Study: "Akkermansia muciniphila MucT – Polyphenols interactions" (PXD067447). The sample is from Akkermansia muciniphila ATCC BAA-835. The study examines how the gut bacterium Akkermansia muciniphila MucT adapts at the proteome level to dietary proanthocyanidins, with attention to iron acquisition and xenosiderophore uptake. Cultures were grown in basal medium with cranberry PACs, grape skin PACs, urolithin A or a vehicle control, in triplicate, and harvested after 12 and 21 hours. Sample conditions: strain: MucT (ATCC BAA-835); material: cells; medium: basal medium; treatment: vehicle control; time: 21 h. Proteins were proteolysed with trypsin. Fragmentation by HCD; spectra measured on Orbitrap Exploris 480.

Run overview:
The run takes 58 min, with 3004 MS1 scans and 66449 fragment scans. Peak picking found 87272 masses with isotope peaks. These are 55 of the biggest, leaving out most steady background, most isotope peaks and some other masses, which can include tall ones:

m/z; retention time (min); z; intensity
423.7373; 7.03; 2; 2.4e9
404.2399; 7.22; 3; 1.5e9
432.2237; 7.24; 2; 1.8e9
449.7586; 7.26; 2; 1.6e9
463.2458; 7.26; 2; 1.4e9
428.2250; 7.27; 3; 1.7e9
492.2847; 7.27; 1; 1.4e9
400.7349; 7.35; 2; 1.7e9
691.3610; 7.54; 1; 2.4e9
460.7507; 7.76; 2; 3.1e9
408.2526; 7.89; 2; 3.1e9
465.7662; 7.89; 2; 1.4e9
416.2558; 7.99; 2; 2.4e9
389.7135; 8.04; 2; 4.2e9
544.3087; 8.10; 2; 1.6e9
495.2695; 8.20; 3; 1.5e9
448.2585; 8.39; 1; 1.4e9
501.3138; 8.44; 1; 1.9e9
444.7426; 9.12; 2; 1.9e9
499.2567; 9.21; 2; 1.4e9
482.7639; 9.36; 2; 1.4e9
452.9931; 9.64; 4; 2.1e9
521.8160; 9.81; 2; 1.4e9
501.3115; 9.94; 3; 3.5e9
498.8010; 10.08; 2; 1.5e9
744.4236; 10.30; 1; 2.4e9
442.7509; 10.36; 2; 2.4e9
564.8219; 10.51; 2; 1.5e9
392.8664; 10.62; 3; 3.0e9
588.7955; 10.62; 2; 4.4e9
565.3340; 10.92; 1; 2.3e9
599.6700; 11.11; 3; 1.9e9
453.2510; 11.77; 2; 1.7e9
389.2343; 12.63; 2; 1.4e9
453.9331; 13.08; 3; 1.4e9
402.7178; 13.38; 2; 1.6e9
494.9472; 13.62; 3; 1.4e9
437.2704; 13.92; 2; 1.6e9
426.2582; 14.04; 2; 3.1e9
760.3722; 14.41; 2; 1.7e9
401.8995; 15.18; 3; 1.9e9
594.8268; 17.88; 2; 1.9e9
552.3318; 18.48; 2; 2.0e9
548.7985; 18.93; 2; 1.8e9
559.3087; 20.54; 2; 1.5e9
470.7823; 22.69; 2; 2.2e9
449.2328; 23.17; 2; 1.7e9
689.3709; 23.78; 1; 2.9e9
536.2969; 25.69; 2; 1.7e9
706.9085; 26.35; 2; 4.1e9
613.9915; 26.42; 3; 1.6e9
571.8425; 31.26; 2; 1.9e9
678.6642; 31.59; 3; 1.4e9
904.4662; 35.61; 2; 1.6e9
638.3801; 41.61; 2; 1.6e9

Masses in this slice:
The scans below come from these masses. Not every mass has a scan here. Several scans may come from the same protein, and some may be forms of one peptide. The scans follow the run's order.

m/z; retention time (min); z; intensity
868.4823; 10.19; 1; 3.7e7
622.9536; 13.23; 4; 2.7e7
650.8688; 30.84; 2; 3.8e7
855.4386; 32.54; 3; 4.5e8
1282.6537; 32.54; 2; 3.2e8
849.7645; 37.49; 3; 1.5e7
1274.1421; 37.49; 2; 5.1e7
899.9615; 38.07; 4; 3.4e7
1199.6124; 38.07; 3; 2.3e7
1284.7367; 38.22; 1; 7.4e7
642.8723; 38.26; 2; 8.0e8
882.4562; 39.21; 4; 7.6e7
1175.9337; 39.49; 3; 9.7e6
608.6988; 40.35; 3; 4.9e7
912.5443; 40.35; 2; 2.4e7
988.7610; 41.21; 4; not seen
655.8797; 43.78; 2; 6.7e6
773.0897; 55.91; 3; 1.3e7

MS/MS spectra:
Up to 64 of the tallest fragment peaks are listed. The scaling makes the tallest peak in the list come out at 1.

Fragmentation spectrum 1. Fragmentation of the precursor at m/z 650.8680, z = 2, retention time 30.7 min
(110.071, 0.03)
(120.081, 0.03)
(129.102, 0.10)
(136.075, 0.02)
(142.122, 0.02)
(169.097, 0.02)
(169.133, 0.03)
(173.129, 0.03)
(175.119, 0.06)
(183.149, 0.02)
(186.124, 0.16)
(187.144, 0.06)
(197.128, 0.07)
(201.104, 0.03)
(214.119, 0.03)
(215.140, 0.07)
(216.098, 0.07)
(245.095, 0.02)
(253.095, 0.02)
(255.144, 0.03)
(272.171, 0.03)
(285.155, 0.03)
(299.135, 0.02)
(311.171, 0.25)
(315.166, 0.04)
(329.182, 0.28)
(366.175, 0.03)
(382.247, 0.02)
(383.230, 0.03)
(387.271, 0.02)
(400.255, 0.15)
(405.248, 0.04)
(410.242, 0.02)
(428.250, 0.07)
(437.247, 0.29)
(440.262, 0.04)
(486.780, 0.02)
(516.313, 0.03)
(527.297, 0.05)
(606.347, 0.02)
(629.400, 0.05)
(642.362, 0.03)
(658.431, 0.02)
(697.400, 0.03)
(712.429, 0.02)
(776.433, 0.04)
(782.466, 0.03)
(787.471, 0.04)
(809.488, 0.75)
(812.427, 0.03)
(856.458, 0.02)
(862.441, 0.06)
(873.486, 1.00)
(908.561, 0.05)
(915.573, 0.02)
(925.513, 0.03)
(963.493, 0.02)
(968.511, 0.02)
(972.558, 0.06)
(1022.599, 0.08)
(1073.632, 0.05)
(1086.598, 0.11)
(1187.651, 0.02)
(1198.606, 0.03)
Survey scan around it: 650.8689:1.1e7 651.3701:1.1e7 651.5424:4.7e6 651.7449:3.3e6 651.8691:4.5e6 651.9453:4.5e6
Proposed peptide: LTNVPM(ox)LEVLR (very strong)
Protein: Type II and III secretion system protein (Amuc_1098, B2UR39)
Labelled peaks: {"873.49": "y(7)", "809.49": "y(7)-CH4SO", "437.25": "y(7)^2", "329.18": "b(3)", "311.17": "b(3)-H2O", "186.12": "internal-NV-CO", "400.26": "a(4)", "1086.60": "y(9)", "1022.60": "y(9)-CH4SO", "215.14": "b(2)", "428.25": "b(4)", "216.10": "internal-TN", "197.13": "b(2)-H2O", "187.14": "a(2)", "175.12": "y(1)", "972.56": "y(8)", "908.56": "y(8)-CH4SO", "629.40": "y(5)", "405.25": "y(7)-CH4SO^2", "315.17": "internal-TNV", "776.43": "y(6)", "214.12": "internal-NV", "516.31": "y(4)", "642.36": "parent-NH3^2", "387.27": "y(3)", "856.46": "y(7)-NH3", "1187.65": "y(10)", "245.10": "internal-PM(ox)", "486.78": "y(8)^2", "410.24": "b(4)-H2O"}

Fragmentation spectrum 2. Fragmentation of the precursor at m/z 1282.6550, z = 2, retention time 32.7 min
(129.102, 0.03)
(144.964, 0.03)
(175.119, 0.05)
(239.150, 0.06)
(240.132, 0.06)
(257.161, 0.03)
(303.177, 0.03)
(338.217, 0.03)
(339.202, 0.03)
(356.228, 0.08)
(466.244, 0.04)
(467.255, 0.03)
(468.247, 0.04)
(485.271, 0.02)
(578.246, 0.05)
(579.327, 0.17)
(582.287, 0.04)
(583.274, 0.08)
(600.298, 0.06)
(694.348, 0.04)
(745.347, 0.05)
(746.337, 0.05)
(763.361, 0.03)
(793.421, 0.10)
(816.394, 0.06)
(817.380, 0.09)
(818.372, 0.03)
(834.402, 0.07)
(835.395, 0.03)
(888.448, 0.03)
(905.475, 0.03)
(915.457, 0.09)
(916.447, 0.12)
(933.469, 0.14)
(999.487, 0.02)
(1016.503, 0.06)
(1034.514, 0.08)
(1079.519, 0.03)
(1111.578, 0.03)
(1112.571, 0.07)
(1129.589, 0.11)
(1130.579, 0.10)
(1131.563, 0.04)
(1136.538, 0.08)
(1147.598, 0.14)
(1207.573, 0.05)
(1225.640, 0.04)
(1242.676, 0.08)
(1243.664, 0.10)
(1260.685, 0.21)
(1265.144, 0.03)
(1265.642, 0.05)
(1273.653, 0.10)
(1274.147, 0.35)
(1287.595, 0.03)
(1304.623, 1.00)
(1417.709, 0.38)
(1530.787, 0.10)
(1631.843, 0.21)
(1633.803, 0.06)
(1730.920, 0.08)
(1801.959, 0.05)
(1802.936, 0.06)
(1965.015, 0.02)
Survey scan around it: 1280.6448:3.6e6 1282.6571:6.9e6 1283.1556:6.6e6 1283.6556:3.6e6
Proposed peptide: QKVEDYAVTILPAGGNDVDLYQR (very strong)
Protein: Type II and III secretion system protein (Amuc_1098, B2UR39)
Labelled peaks: {"1304.62": "y(12)", "1417.71": "y(13)", "1274.15": "parent-NH3^2", "1631.84": "y(15)", "1260.69": "b(11)", "579.33": "y(4)", "1147.60": "b(10)", "933.47": "b(8)", "916.45": "b(8)-NH3", "1129.59": "b(10)-H2O", "1243.66": "b(11)-NH3", "1273.65": "parent-H2O^2", "1130.58": "b(10)-NH3", "793.42": "y(6)", "1530.79": "y(14)", "817.38": "b(7)-NH3", "915.46": "b(8)-H2O", "356.23": "b(3)", "1136.54": "y(10)", "1034.51": "b(9)", "1242.68": "b(11)-H2O", "583.27": "b(5)-NH3", "1730.92": "y(16)", "834.40": "b(7)", "600.30": "b(5)", "1016.50": "b(9)-H2O", "816.39": "b(7)-H2O", "240.13": "b(2)-NH3", "239.15": "b(2)-H2O", "746.34": "b(6)-NH3", "745.35": "b(6)-H2O", "1801.96": "y(17)", "175.12": "y(1)", "1207.57": "y(11)", "1131.56": "b(21)^2", "582.29": "b(5)-H2O", "694.35": "y(5)", "466.24": "y(3)", "468.25": "b(4)-NH3", "1287.60": "y(12)-NH3", "339.20": "b(3)-NH3", "763.36": "b(6)", "905.48": "a(8)", "257.16": "b(2)", "1079.52": "y(9)", "303.18": "y(2)", "338.22": "b(3)-H2O", "467.26": "b(4)-H2O", "485.27": "b(4)", "1965.02": "y(18)"}

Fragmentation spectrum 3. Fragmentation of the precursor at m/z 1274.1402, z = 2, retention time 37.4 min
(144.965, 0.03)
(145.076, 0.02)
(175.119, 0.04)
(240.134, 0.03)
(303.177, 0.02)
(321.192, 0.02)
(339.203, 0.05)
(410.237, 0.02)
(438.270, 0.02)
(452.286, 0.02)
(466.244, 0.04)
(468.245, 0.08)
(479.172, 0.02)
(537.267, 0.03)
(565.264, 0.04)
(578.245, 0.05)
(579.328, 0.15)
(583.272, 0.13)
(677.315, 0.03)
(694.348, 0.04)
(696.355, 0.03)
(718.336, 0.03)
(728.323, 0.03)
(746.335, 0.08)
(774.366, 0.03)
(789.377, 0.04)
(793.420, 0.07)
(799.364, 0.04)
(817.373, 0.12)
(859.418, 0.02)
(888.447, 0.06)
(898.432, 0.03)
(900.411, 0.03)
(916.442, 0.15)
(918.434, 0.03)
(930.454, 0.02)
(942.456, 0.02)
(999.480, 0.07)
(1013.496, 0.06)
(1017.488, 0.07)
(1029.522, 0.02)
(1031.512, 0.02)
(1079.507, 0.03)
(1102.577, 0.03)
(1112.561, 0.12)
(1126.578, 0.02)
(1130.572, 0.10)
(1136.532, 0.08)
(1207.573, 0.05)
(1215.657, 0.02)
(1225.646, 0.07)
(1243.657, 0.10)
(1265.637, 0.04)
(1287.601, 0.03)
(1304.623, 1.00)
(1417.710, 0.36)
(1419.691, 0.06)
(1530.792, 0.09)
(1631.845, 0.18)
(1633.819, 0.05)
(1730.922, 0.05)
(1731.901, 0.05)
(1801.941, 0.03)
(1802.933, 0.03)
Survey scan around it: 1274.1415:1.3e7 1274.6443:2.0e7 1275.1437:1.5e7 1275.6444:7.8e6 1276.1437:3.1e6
Against scan 2, the neutral mass is about 17.03 Da lighter. The peaks in common include that scan's y(9), y(10), y(11), y(12), y(13), y(14), y(15) and y(17). Moved by the same mass: that scan's b(2) to 240.13, b(3) to 339.20, b(4) to 468.25, b(5) to 583.27, b(6) to 746.34.
Proposed peptide: (pyro)-QKVEDYAVTILPAGGNDVDLYQR (very strong)
Protein: Type II and III secretion system protein (Amuc_1098, B2UR39)
Labelled peaks: {"1304.62": "y(12)", "1417.71": "y(13)", "1631.85": "y(15)", "916.44": "b(8)", "579.33": "y(4)", "583.27": "b(5)", "817.37": "b(7)", "1112.56": "b(10)-H2O", "1130.57": "b(10)", "1243.66": "b(11)", "1530.79": "y(14)", "1136.53": "y(10)", "468.25": "b(4)", "746.34": "b(6)", "793.42": "y(6)", "1017.49": "b(9)", "999.48": "b(9)-H2O", "1225.65": "b(11)-H2O", "888.45": "a(8)", "339.20": "b(3)", "1207.57": "y(11)", "799.36": "b(7)-H2O", "694.35": "y(5)", "466.24": "y(3)", "1265.64": "parent-NH3^2", "789.38": "a(7)", "175.12": "y(1)", "565.26": "b(5)-H2O", "1287.60": "y(12)-NH3", "1802.93": "y(17) M+1", "898.43": "b(8)-H2O", "240.13": "b(2)", "728.32": "b(6)-H2O", "718.34": "a(6)", "1102.58": "a(10)", "1801.94": "y(17)", "1079.51": "y(9)", "303.18": "y(2)", "1031.51": "y(19)-H2O^2", "321.19": "b(3)-H2O", "1215.66": "a(11)"}

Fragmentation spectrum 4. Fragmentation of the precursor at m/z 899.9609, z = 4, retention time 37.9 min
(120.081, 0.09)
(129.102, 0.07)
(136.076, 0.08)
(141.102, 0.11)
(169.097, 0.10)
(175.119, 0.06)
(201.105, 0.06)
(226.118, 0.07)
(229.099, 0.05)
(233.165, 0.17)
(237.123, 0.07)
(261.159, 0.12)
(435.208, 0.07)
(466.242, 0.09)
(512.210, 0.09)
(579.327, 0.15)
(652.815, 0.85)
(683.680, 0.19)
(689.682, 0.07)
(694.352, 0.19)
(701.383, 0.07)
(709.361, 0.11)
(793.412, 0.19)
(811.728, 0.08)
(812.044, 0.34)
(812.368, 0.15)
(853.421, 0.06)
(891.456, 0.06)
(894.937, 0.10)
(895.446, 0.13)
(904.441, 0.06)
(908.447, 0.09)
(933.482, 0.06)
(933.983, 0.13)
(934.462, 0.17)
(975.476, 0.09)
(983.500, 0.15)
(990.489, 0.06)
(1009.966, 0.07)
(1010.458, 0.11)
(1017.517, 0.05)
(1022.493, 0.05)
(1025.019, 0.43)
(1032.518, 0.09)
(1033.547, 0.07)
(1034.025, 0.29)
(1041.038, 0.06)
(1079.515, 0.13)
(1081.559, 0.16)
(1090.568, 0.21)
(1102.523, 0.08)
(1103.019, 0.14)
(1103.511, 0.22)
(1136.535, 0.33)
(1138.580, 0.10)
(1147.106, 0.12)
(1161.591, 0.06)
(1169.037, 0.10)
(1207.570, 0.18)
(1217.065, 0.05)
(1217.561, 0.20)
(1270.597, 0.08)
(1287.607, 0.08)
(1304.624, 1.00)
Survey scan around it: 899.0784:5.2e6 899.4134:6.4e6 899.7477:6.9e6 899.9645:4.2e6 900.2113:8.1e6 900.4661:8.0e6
Relative to scan 2, the neutral mass is about 1032.52 Da heavier. Shared peaks include that scan's y(3), y(4), y(5), y(6), y(9), y(10), y(11) and y(12).
Proposed peptide: FIC(pam)SNAGLRQKVEDYAVTILPAGGNDVDLYQR (strong)
Protein: Type II and III secretion system protein (Amuc_1098, B2UR39)
Labelled peaks: {"1304.62": "y(12)", "652.82": "y(12)^2", "1025.02": "b(18)-H2O^2", "1136.54": "y(10)", "1034.03": "b(18)^2", "1090.57": "b(19)^2", "793.41": "y(6)", "694.35": "y(5)", "1207.57": "y(11)", "233.17": "a(2)", "1081.56": "b(19)-H2O^2", "983.50": "b(17)^2", "579.33": "y(4)", "1079.52": "y(9)", "895.45": "parent-H2O^4", "261.16": "b(2)", "1147.11": "b(20)^2", "141.10": "internal-PA-CO", "709.36": "y(13)^2", "169.10": "internal-PA", "1138.58": "b(20)-NH3^2", "908.45": "y(7)", "466.24": "y(3)", "120.08": "imm F", "512.21": "internal-PAGGND", "136.08": "imm Y", "1287.61": "y(12)-NH3", "689.68": "b(18)^3", "226.12": "internal-PAG", "435.21": "b(3)", "175.12": "y(1)", "1161.59": "b(10)", "1022.49": "y(8)"}

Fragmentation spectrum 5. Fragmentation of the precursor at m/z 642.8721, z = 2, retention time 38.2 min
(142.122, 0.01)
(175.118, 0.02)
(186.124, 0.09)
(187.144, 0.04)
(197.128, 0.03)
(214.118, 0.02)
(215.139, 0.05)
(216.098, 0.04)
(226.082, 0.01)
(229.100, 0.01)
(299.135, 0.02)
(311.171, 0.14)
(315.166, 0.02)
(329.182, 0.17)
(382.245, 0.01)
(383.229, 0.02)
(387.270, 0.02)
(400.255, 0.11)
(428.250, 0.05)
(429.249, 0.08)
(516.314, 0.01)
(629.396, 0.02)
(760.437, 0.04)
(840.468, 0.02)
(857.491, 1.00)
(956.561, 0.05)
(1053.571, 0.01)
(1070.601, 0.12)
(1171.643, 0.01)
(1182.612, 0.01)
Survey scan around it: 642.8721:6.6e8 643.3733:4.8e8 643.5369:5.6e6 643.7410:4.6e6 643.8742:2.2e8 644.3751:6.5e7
Against scan 1, the neutral mass is about 15.99 Da lighter. Recurring here: that scan's b(2), b(3), b(4), y(1), y(3), y(4) and y(5). Shifted by that mass, divided by the ion's charge: scan 1's y(6) to 760.44, y(7) to 857.49, y(7)^2 to 429.25, y(8) to 956.56, y(9) to 1070.60.
Proposed peptide: LTNVPMLEVLR (very strong)
Protein: Type II and III secretion system protein (Amuc_1098, B2UR39)
Labelled peaks: {"857.49": "y(7)", "329.18": "b(3)", "311.17": "b(3)-H2O", "1070.60": "y(9)", "400.26": "a(4)", "186.12": "internal-NV-CO", "429.25": "y(7)^2", "956.56": "y(8)", "428.25": "b(4)", "215.14": "b(2)", "187.14": "a(2)", "760.44": "y(6)", "216.10": "internal-TN", "197.13": "b(2)-H2O", "315.17": "internal-TNV", "629.40": "y(5)", "840.47": "y(7)-NH3", "175.12": "y(1)", "214.12": "internal-NV", "387.27": "y(3)", "1171.64": "y(10)", "516.31": "y(4)", "229.10": "internal-PM", "1053.57": "y(9)-NH3"}

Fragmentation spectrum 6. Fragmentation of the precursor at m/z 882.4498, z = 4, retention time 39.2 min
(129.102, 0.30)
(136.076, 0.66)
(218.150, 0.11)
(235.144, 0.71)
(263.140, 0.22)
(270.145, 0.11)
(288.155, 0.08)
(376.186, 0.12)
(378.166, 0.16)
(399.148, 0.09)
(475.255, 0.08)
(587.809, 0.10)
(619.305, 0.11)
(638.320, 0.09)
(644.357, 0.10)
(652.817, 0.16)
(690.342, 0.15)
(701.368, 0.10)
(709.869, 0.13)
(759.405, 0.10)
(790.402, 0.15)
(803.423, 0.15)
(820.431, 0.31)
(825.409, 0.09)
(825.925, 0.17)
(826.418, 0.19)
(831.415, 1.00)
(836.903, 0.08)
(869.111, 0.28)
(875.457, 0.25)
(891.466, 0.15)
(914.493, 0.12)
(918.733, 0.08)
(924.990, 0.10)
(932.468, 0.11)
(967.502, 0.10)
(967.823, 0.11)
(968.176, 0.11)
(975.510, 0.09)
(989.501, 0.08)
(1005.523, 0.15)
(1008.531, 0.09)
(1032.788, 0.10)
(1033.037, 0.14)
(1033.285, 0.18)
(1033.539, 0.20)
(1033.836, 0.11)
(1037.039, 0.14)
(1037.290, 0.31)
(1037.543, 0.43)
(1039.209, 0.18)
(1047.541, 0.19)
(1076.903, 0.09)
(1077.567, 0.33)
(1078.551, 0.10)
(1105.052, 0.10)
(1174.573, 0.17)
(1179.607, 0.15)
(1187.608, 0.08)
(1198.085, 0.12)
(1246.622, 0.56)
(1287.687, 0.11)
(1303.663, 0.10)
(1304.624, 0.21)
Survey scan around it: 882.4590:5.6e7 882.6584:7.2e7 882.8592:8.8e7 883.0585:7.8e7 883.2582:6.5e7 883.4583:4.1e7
Proposed peptide: unidentified

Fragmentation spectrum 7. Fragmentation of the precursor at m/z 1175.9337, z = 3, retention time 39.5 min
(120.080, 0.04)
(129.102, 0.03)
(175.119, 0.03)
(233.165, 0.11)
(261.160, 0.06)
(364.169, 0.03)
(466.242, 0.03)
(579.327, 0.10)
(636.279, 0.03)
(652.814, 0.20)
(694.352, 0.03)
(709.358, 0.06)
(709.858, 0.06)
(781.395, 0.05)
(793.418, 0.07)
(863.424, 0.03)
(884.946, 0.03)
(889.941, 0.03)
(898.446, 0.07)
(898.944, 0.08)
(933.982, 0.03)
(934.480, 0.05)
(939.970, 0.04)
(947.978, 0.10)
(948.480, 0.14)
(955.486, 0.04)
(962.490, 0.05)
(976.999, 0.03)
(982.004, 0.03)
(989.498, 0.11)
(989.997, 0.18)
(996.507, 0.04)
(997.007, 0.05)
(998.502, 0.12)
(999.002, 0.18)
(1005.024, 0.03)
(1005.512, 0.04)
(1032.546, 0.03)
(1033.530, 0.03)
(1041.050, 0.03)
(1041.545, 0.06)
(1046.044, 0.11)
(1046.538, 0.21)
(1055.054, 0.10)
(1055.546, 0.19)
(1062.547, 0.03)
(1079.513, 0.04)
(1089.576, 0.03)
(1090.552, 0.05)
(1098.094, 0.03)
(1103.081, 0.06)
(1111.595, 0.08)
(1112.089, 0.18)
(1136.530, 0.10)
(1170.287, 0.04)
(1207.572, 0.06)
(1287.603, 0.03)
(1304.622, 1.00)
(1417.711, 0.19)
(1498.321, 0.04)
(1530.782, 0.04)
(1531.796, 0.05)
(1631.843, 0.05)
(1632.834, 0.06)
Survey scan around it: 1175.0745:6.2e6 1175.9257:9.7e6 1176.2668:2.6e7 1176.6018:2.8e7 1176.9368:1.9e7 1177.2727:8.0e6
Compared with scan 4, the neutral mass is about 71.04 Da lighter. The peaks in common include that scan's y(5), y(6), y(9), y(10), y(11), y(12), y(12)^2 and y(13)^2. Moved by the same mass, divided by the ion's charge: scan 4's b(3) to 364.17, b(10) to 1090.55, b(17)^2 to 947.98, b(18)^2 to 998.50, b(19)^2 to 1055.05.
Proposed peptide: FICSNAGLRQKVEDYAVTILPAGGNDVDLYQR (very strong)
Protein: Type II and III secretion system protein (Amuc_1098, B2UR39)
Labelled peaks: {"1304.62": "y(12)", "1046.54": "b(19)-NH3^2", "652.81": "y(12)^2", "1417.71": "y(13)", "1055.55": "b(19)^2 M+1", "990.00": "b(18)-NH3^2", "999.00": "b(18)^2 M+1", "1112.09": "b(20)^2 M+1", "948.48": "b(17)^2 M+1", "998.50": "b(18)^2", "233.17": "a(2)", "989.50": "b(18)-H2O^2", "1046.04": "b(19)-H2O^2", "947.98": "b(17)^2", "579.33": "y(4)", "1136.53": "y(10)", "1055.05": "b(19)^2", "898.94": "b(16)^2 M+1", "1111.60": "b(20)^2", "898.45": "b(16)^2", "793.42": "y(6)", "1103.08": "b(20)-NH3^2", "1207.57": "y(11)", "709.86": "y(13)^2 M+1", "261.16": "b(2)", "709.36": "y(13)^2", "1632.83": "y(15) M+1", "1531.80": "y(14) M+1", "1090.55": "b(10)", "962.49": "b(9)", "1631.84": "y(15)", "781.40": "b(14)^2", "1530.78": "y(14)", "1079.51": "y(9)", "120.08": "imm F", "1287.60": "y(12)-NH3", "636.28": "b(6)", "175.12": "y(1)", "1062.55": "a(10)", "364.17": "b(3)", "466.24": "y(3)", "889.94": "b(16)-NH3^2", "694.35": "y(5)"}

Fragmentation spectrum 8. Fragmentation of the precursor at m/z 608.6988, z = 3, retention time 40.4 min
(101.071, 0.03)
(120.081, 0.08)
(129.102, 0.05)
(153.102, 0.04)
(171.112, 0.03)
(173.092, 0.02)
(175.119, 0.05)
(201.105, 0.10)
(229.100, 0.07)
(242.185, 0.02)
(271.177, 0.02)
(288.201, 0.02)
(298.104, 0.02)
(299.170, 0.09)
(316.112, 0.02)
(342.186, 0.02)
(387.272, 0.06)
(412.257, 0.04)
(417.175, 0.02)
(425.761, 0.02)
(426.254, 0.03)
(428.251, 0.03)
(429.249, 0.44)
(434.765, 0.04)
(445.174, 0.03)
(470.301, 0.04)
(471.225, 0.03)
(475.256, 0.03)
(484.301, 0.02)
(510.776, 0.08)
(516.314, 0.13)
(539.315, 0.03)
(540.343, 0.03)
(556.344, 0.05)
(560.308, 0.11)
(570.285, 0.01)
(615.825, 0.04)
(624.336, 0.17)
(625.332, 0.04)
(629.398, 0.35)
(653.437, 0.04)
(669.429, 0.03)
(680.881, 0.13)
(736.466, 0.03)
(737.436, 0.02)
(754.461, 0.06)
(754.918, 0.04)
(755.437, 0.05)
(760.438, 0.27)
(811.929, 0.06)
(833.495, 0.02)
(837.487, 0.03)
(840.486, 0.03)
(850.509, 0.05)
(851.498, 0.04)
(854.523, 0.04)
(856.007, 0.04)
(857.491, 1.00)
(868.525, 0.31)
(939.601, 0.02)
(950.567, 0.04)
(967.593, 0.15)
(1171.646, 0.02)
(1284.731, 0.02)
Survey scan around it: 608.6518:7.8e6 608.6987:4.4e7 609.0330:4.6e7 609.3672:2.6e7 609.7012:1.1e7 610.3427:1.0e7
Compared with scan 5, the neutral mass is about 539.34 Da heavier. Shared peaks include that scan's y(1), y(3), y(4), y(5), y(6), y(7), y(7)^2 and y(10). Shifted by that mass: that scan's b(3) to 868.53 (b(8) here), b(4) to 967.59 (b(9) here).
Proposed peptide: IGQLKLTNVPMLEVLR (very strong)
Protein: Type II and III secretion system protein (Amuc_1098, B2UR39)
Labelled peaks: {"857.49": "y(7)", "429.25": "y(7)^2", "629.40": "y(5)", "868.53": "b(8)", "760.44": "y(6)", "967.59": "b(9)", "516.31": "y(4)", "201.11": "internal-PM-CO", "299.17": "b(3)", "229.10": "internal-PM", "387.27": "y(3)", "754.46": "y(13)-H2O^2", "850.51": "b(8)-H2O", "175.12": "y(1)", "412.26": "b(4)", "851.50": "b(8)-NH3", "153.10": "b(2)-H2O", "434.77": "b(8)^2", "653.44": "b(6)", "950.57": "b(9)-NH3", "856.01": "y(15)^2", "101.07": "imm Q", "171.11": "b(2)", "471.23": "internal-PMLE", "426.25": "b(8)-NH3^2", "428.25": "internal-LTNV", "736.47": "b(7)-H2O", "342.19": "internal-PML", "484.30": "b(9)^2", "1171.65": "y(10)", "242.19": "internal-LK", "425.76": "b(8)-H2O^2", "939.60": "a(9)", "271.18": "a(3)", "288.20": "y(2)", "1284.73": "y(11)"}

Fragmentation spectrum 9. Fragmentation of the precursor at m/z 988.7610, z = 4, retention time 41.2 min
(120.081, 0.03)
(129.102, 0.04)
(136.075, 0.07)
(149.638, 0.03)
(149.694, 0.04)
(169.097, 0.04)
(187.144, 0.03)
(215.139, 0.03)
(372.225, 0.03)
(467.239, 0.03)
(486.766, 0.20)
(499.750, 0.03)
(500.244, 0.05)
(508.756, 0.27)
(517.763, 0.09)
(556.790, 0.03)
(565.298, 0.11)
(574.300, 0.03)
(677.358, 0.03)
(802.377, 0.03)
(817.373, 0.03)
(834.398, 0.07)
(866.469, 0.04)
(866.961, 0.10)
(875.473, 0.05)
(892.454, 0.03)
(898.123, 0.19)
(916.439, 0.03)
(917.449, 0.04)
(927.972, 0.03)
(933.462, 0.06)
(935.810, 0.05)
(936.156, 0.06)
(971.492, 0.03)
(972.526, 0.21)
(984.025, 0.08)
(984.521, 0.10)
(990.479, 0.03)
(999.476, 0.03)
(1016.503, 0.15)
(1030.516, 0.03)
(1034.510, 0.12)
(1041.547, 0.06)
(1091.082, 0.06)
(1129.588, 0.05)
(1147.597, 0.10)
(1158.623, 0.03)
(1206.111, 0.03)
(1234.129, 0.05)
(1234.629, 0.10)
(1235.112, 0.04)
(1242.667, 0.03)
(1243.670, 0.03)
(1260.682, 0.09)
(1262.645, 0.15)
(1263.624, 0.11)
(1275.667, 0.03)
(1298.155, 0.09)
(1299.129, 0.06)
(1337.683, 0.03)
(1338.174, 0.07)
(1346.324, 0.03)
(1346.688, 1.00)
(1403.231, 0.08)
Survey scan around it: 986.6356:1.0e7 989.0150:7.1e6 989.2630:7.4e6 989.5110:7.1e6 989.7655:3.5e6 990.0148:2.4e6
Relative to scan 2, the neutral mass is about 1387.72 Da heavier. Recurring here: that scan's b(7), b(8), b(9), b(10) and b(11).
Proposed peptide: QKVEDYAVTILPAGGNDVDLYQRTFSVPPGFQSALR (strong)
Protein: Type II and III secretion system protein (Amuc_1098, B2UR39)
Labelled peaks: {"1346.69": "y(25)^2", "508.76": "b(9)-H2O^2", "972.53": "y(9)", "486.77": "y(9)^2", "898.12": "y(25)^3", "1262.65": "y(23)^2", "1016.50": "b(9)-H2O", "1034.51": "b(9)", "565.30": "b(10)-H2O^2", "1234.63": "y(22)^2 M+1", "984.52": "parent-NH3^4", "1147.60": "b(10)", "517.76": "b(9)^2", "1298.16": "y(24)^2", "1260.68": "b(11)", "1403.23": "y(26)^2", "984.03": "y(17)^2", "1338.17": "y(25)-NH3^2", "834.40": "b(7)", "136.08": "imm Y", "933.46": "b(8)", "1091.08": "y(19)^2", "1041.55": "y(18)^2", "1129.59": "b(10)-H2O", "935.81": "y(26)^3", "1234.13": "y(22)^2", "875.47": "y(8)", "169.10": "internal-PA", "1243.67": "b(11)-NH3", "1242.67": "b(11)-H2O", "467.24": "b(8)^2", "215.14": "internal-TI", "187.14": "internal-TI-CO", "120.08": "b(2)-H2O^2", "1158.62": "y(11)", "574.30": "b(10)^2", "916.44": "b(8)-NH3", "1337.68": "y(25)-H2O^2", "817.37": "b(7)-NH3"}

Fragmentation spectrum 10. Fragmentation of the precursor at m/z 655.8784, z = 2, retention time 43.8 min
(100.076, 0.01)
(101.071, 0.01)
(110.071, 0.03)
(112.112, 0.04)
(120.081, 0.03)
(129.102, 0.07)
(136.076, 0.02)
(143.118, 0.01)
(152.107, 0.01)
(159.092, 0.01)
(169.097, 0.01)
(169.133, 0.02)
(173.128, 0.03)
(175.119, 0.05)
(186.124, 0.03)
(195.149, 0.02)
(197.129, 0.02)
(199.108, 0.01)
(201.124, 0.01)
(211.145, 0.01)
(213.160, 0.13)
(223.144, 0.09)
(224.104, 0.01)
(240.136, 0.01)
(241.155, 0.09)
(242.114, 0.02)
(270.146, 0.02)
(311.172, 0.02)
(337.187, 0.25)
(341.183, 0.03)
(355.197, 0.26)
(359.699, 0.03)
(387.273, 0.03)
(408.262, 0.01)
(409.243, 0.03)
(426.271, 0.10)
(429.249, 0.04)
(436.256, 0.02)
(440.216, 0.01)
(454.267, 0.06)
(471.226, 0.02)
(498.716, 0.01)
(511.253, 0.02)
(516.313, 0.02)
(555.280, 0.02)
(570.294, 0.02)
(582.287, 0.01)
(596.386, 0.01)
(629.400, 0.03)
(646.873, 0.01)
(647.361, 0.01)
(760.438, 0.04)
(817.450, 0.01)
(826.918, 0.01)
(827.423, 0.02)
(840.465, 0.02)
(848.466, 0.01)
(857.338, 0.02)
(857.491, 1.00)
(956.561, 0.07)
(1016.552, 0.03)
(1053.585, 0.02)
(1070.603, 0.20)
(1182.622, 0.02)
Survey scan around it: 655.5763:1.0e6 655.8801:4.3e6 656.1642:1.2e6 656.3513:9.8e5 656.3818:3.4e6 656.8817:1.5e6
Against scan 5, this peptide measures about 26.01 Da heavier. The peaks in common include that scan's y(3), y(4), y(5), y(6), y(7), y(7)^2, y(8) and y(9). Shifted by that mass: that scan's b(2) to 241.16, b(3) to 355.20, b(4) to 454.27.
Proposed peptide: (+26)-LTNVPMLEVLR (strong)
Protein: Type II and III secretion system protein (Amuc_1098, B2UR39)
Labelled peaks: {"857.49": "y(7)", "355.20": "b(3)", "337.19": "b(3)-H2O", "1070.60": "y(9)", "213.16": "a(2)", "426.27": "a(4)", "241.16": "b(2)", "223.14": "b(2)-H2O", "956.56": "y(8)", "454.27": "b(4)", "175.12": "y(1)", "429.25": "y(7)^2", "760.44": "y(6)", "112.11": "a(1)", "387.27": "y(3)", "629.40": "y(5)", "840.47": "y(7)-NH3", "471.23": "internal-PMLE", "1053.59": "y(9)-NH3", "516.31": "y(4)", "169.13": "internal-VP-CO", "311.17": "internal-NVP", "197.13": "internal-VP", "570.29": "internal-PMLEV", "436.26": "b(4)-H2O", "647.36": "parent-NH3^2", "646.87": "parent-H2O^2"}

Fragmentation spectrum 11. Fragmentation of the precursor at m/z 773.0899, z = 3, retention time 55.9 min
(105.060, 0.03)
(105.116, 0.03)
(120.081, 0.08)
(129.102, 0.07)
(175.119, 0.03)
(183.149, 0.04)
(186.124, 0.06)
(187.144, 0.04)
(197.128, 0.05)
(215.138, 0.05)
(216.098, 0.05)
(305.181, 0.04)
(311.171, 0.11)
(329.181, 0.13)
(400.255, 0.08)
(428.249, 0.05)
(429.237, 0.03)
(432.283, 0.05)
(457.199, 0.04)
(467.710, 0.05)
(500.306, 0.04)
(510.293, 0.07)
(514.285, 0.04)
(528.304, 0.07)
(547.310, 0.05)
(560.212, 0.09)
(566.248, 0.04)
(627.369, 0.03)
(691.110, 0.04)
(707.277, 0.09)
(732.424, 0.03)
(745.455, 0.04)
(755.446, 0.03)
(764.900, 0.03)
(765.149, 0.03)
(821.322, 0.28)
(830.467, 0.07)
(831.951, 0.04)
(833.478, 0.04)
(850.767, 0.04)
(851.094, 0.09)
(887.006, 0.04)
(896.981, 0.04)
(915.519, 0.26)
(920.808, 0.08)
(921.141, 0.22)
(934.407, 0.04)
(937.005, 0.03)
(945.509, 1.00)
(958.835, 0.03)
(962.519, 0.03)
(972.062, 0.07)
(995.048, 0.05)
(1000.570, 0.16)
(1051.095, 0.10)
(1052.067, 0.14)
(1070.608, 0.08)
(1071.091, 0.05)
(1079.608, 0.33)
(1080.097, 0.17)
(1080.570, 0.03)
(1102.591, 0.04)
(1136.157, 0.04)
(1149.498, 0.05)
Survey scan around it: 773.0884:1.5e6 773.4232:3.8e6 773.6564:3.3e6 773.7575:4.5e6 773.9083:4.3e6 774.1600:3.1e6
Proposed peptide: LTNVPMLEVLRFIC(pam)SNAGLR (very weak)
Protein: Type II and III secretion system protein (Amuc_1098, B2UR39), if the peptide is right
Labelled peaks: {"945.51": "y(16)^2", "1052.07": "y(18)^2", "329.18": "b(3)", "311.17": "b(3)-H2O", "120.08": "imm F", "400.26": "a(4)", "995.05": "y(17)^2", "428.25": "b(4)", "197.13": "b(2)-H2O", "215.14": "b(2)", "187.14": "a(2)", "896.98": "y(15)^2", "1102.59": "y(19)^2", "937.01": "y(16)-NH3^2", "175.12": "y(1)"}

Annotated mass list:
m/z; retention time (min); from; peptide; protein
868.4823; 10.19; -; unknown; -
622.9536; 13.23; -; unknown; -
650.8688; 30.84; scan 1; LTNVPM(ox)LEVLR; Type II and III secretion system protein (B2UR39)
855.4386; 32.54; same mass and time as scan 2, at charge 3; QKVEDYAVTILPAGGNDVDLYQR; Type II and III secretion system protein (B2UR39)
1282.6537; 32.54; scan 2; QKVEDYAVTILPAGGNDVDLYQR; Type II and III secretion system protein (B2UR39)
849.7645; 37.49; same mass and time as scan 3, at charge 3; (pyro)-QKVEDYAVTILPAGGNDVDLYQR; Type II and III secretion system protein (B2UR39)
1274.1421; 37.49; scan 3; (pyro)-QKVEDYAVTILPAGGNDVDLYQR; Type II and III secretion system protein (B2UR39)
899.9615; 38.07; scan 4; FIC(pam)SNAGLRQKVEDYAVTILPAGGNDVDLYQR; Type II and III secretion system protein (B2UR39)
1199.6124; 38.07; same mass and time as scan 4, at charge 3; FIC(pam)SNAGLRQKVEDYAVTILPAGGNDVDLYQR; Type II and III secretion system protein (B2UR39)
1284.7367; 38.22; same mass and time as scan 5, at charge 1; LTNVPMLEVLR; Type II and III secretion system protein (B2UR39)
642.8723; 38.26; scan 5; LTNVPMLEVLR; Type II and III secretion system protein (B2UR39)
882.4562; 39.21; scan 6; unknown; -
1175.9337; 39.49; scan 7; FICSNAGLRQKVEDYAVTILPAGGNDVDLYQR; Type II and III secretion system protein (B2UR39)
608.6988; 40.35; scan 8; IGQLKLTNVPMLEVLR; Type II and III secretion system protein (B2UR39)
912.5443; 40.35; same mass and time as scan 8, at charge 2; IGQLKLTNVPMLEVLR; Type II and III secretion system protein (B2UR39)
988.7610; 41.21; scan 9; QKVEDYAVTILPAGGNDVDLYQRTFSVPPGFQSALR; Type II and III secretion system protein (B2UR39)
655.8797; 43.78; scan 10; (+26)-LTNVPMLEVLR; Type II and III secretion system protein (B2UR39)
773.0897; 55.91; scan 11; LTNVPMLEVLRFIC(pam)SNAGLR (only a guess); Type II and III secretion system protein (B2UR39), if the peptide is right

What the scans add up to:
- Scans 1, 2, 3, 4, 5, 7, 8, 9 and 10: 5 peptides of Type II and III secretion system protein (Amuc_1098, B2UR39). These scans cover residues 377-437 of its 907 residues. Scan 11 may belong here too.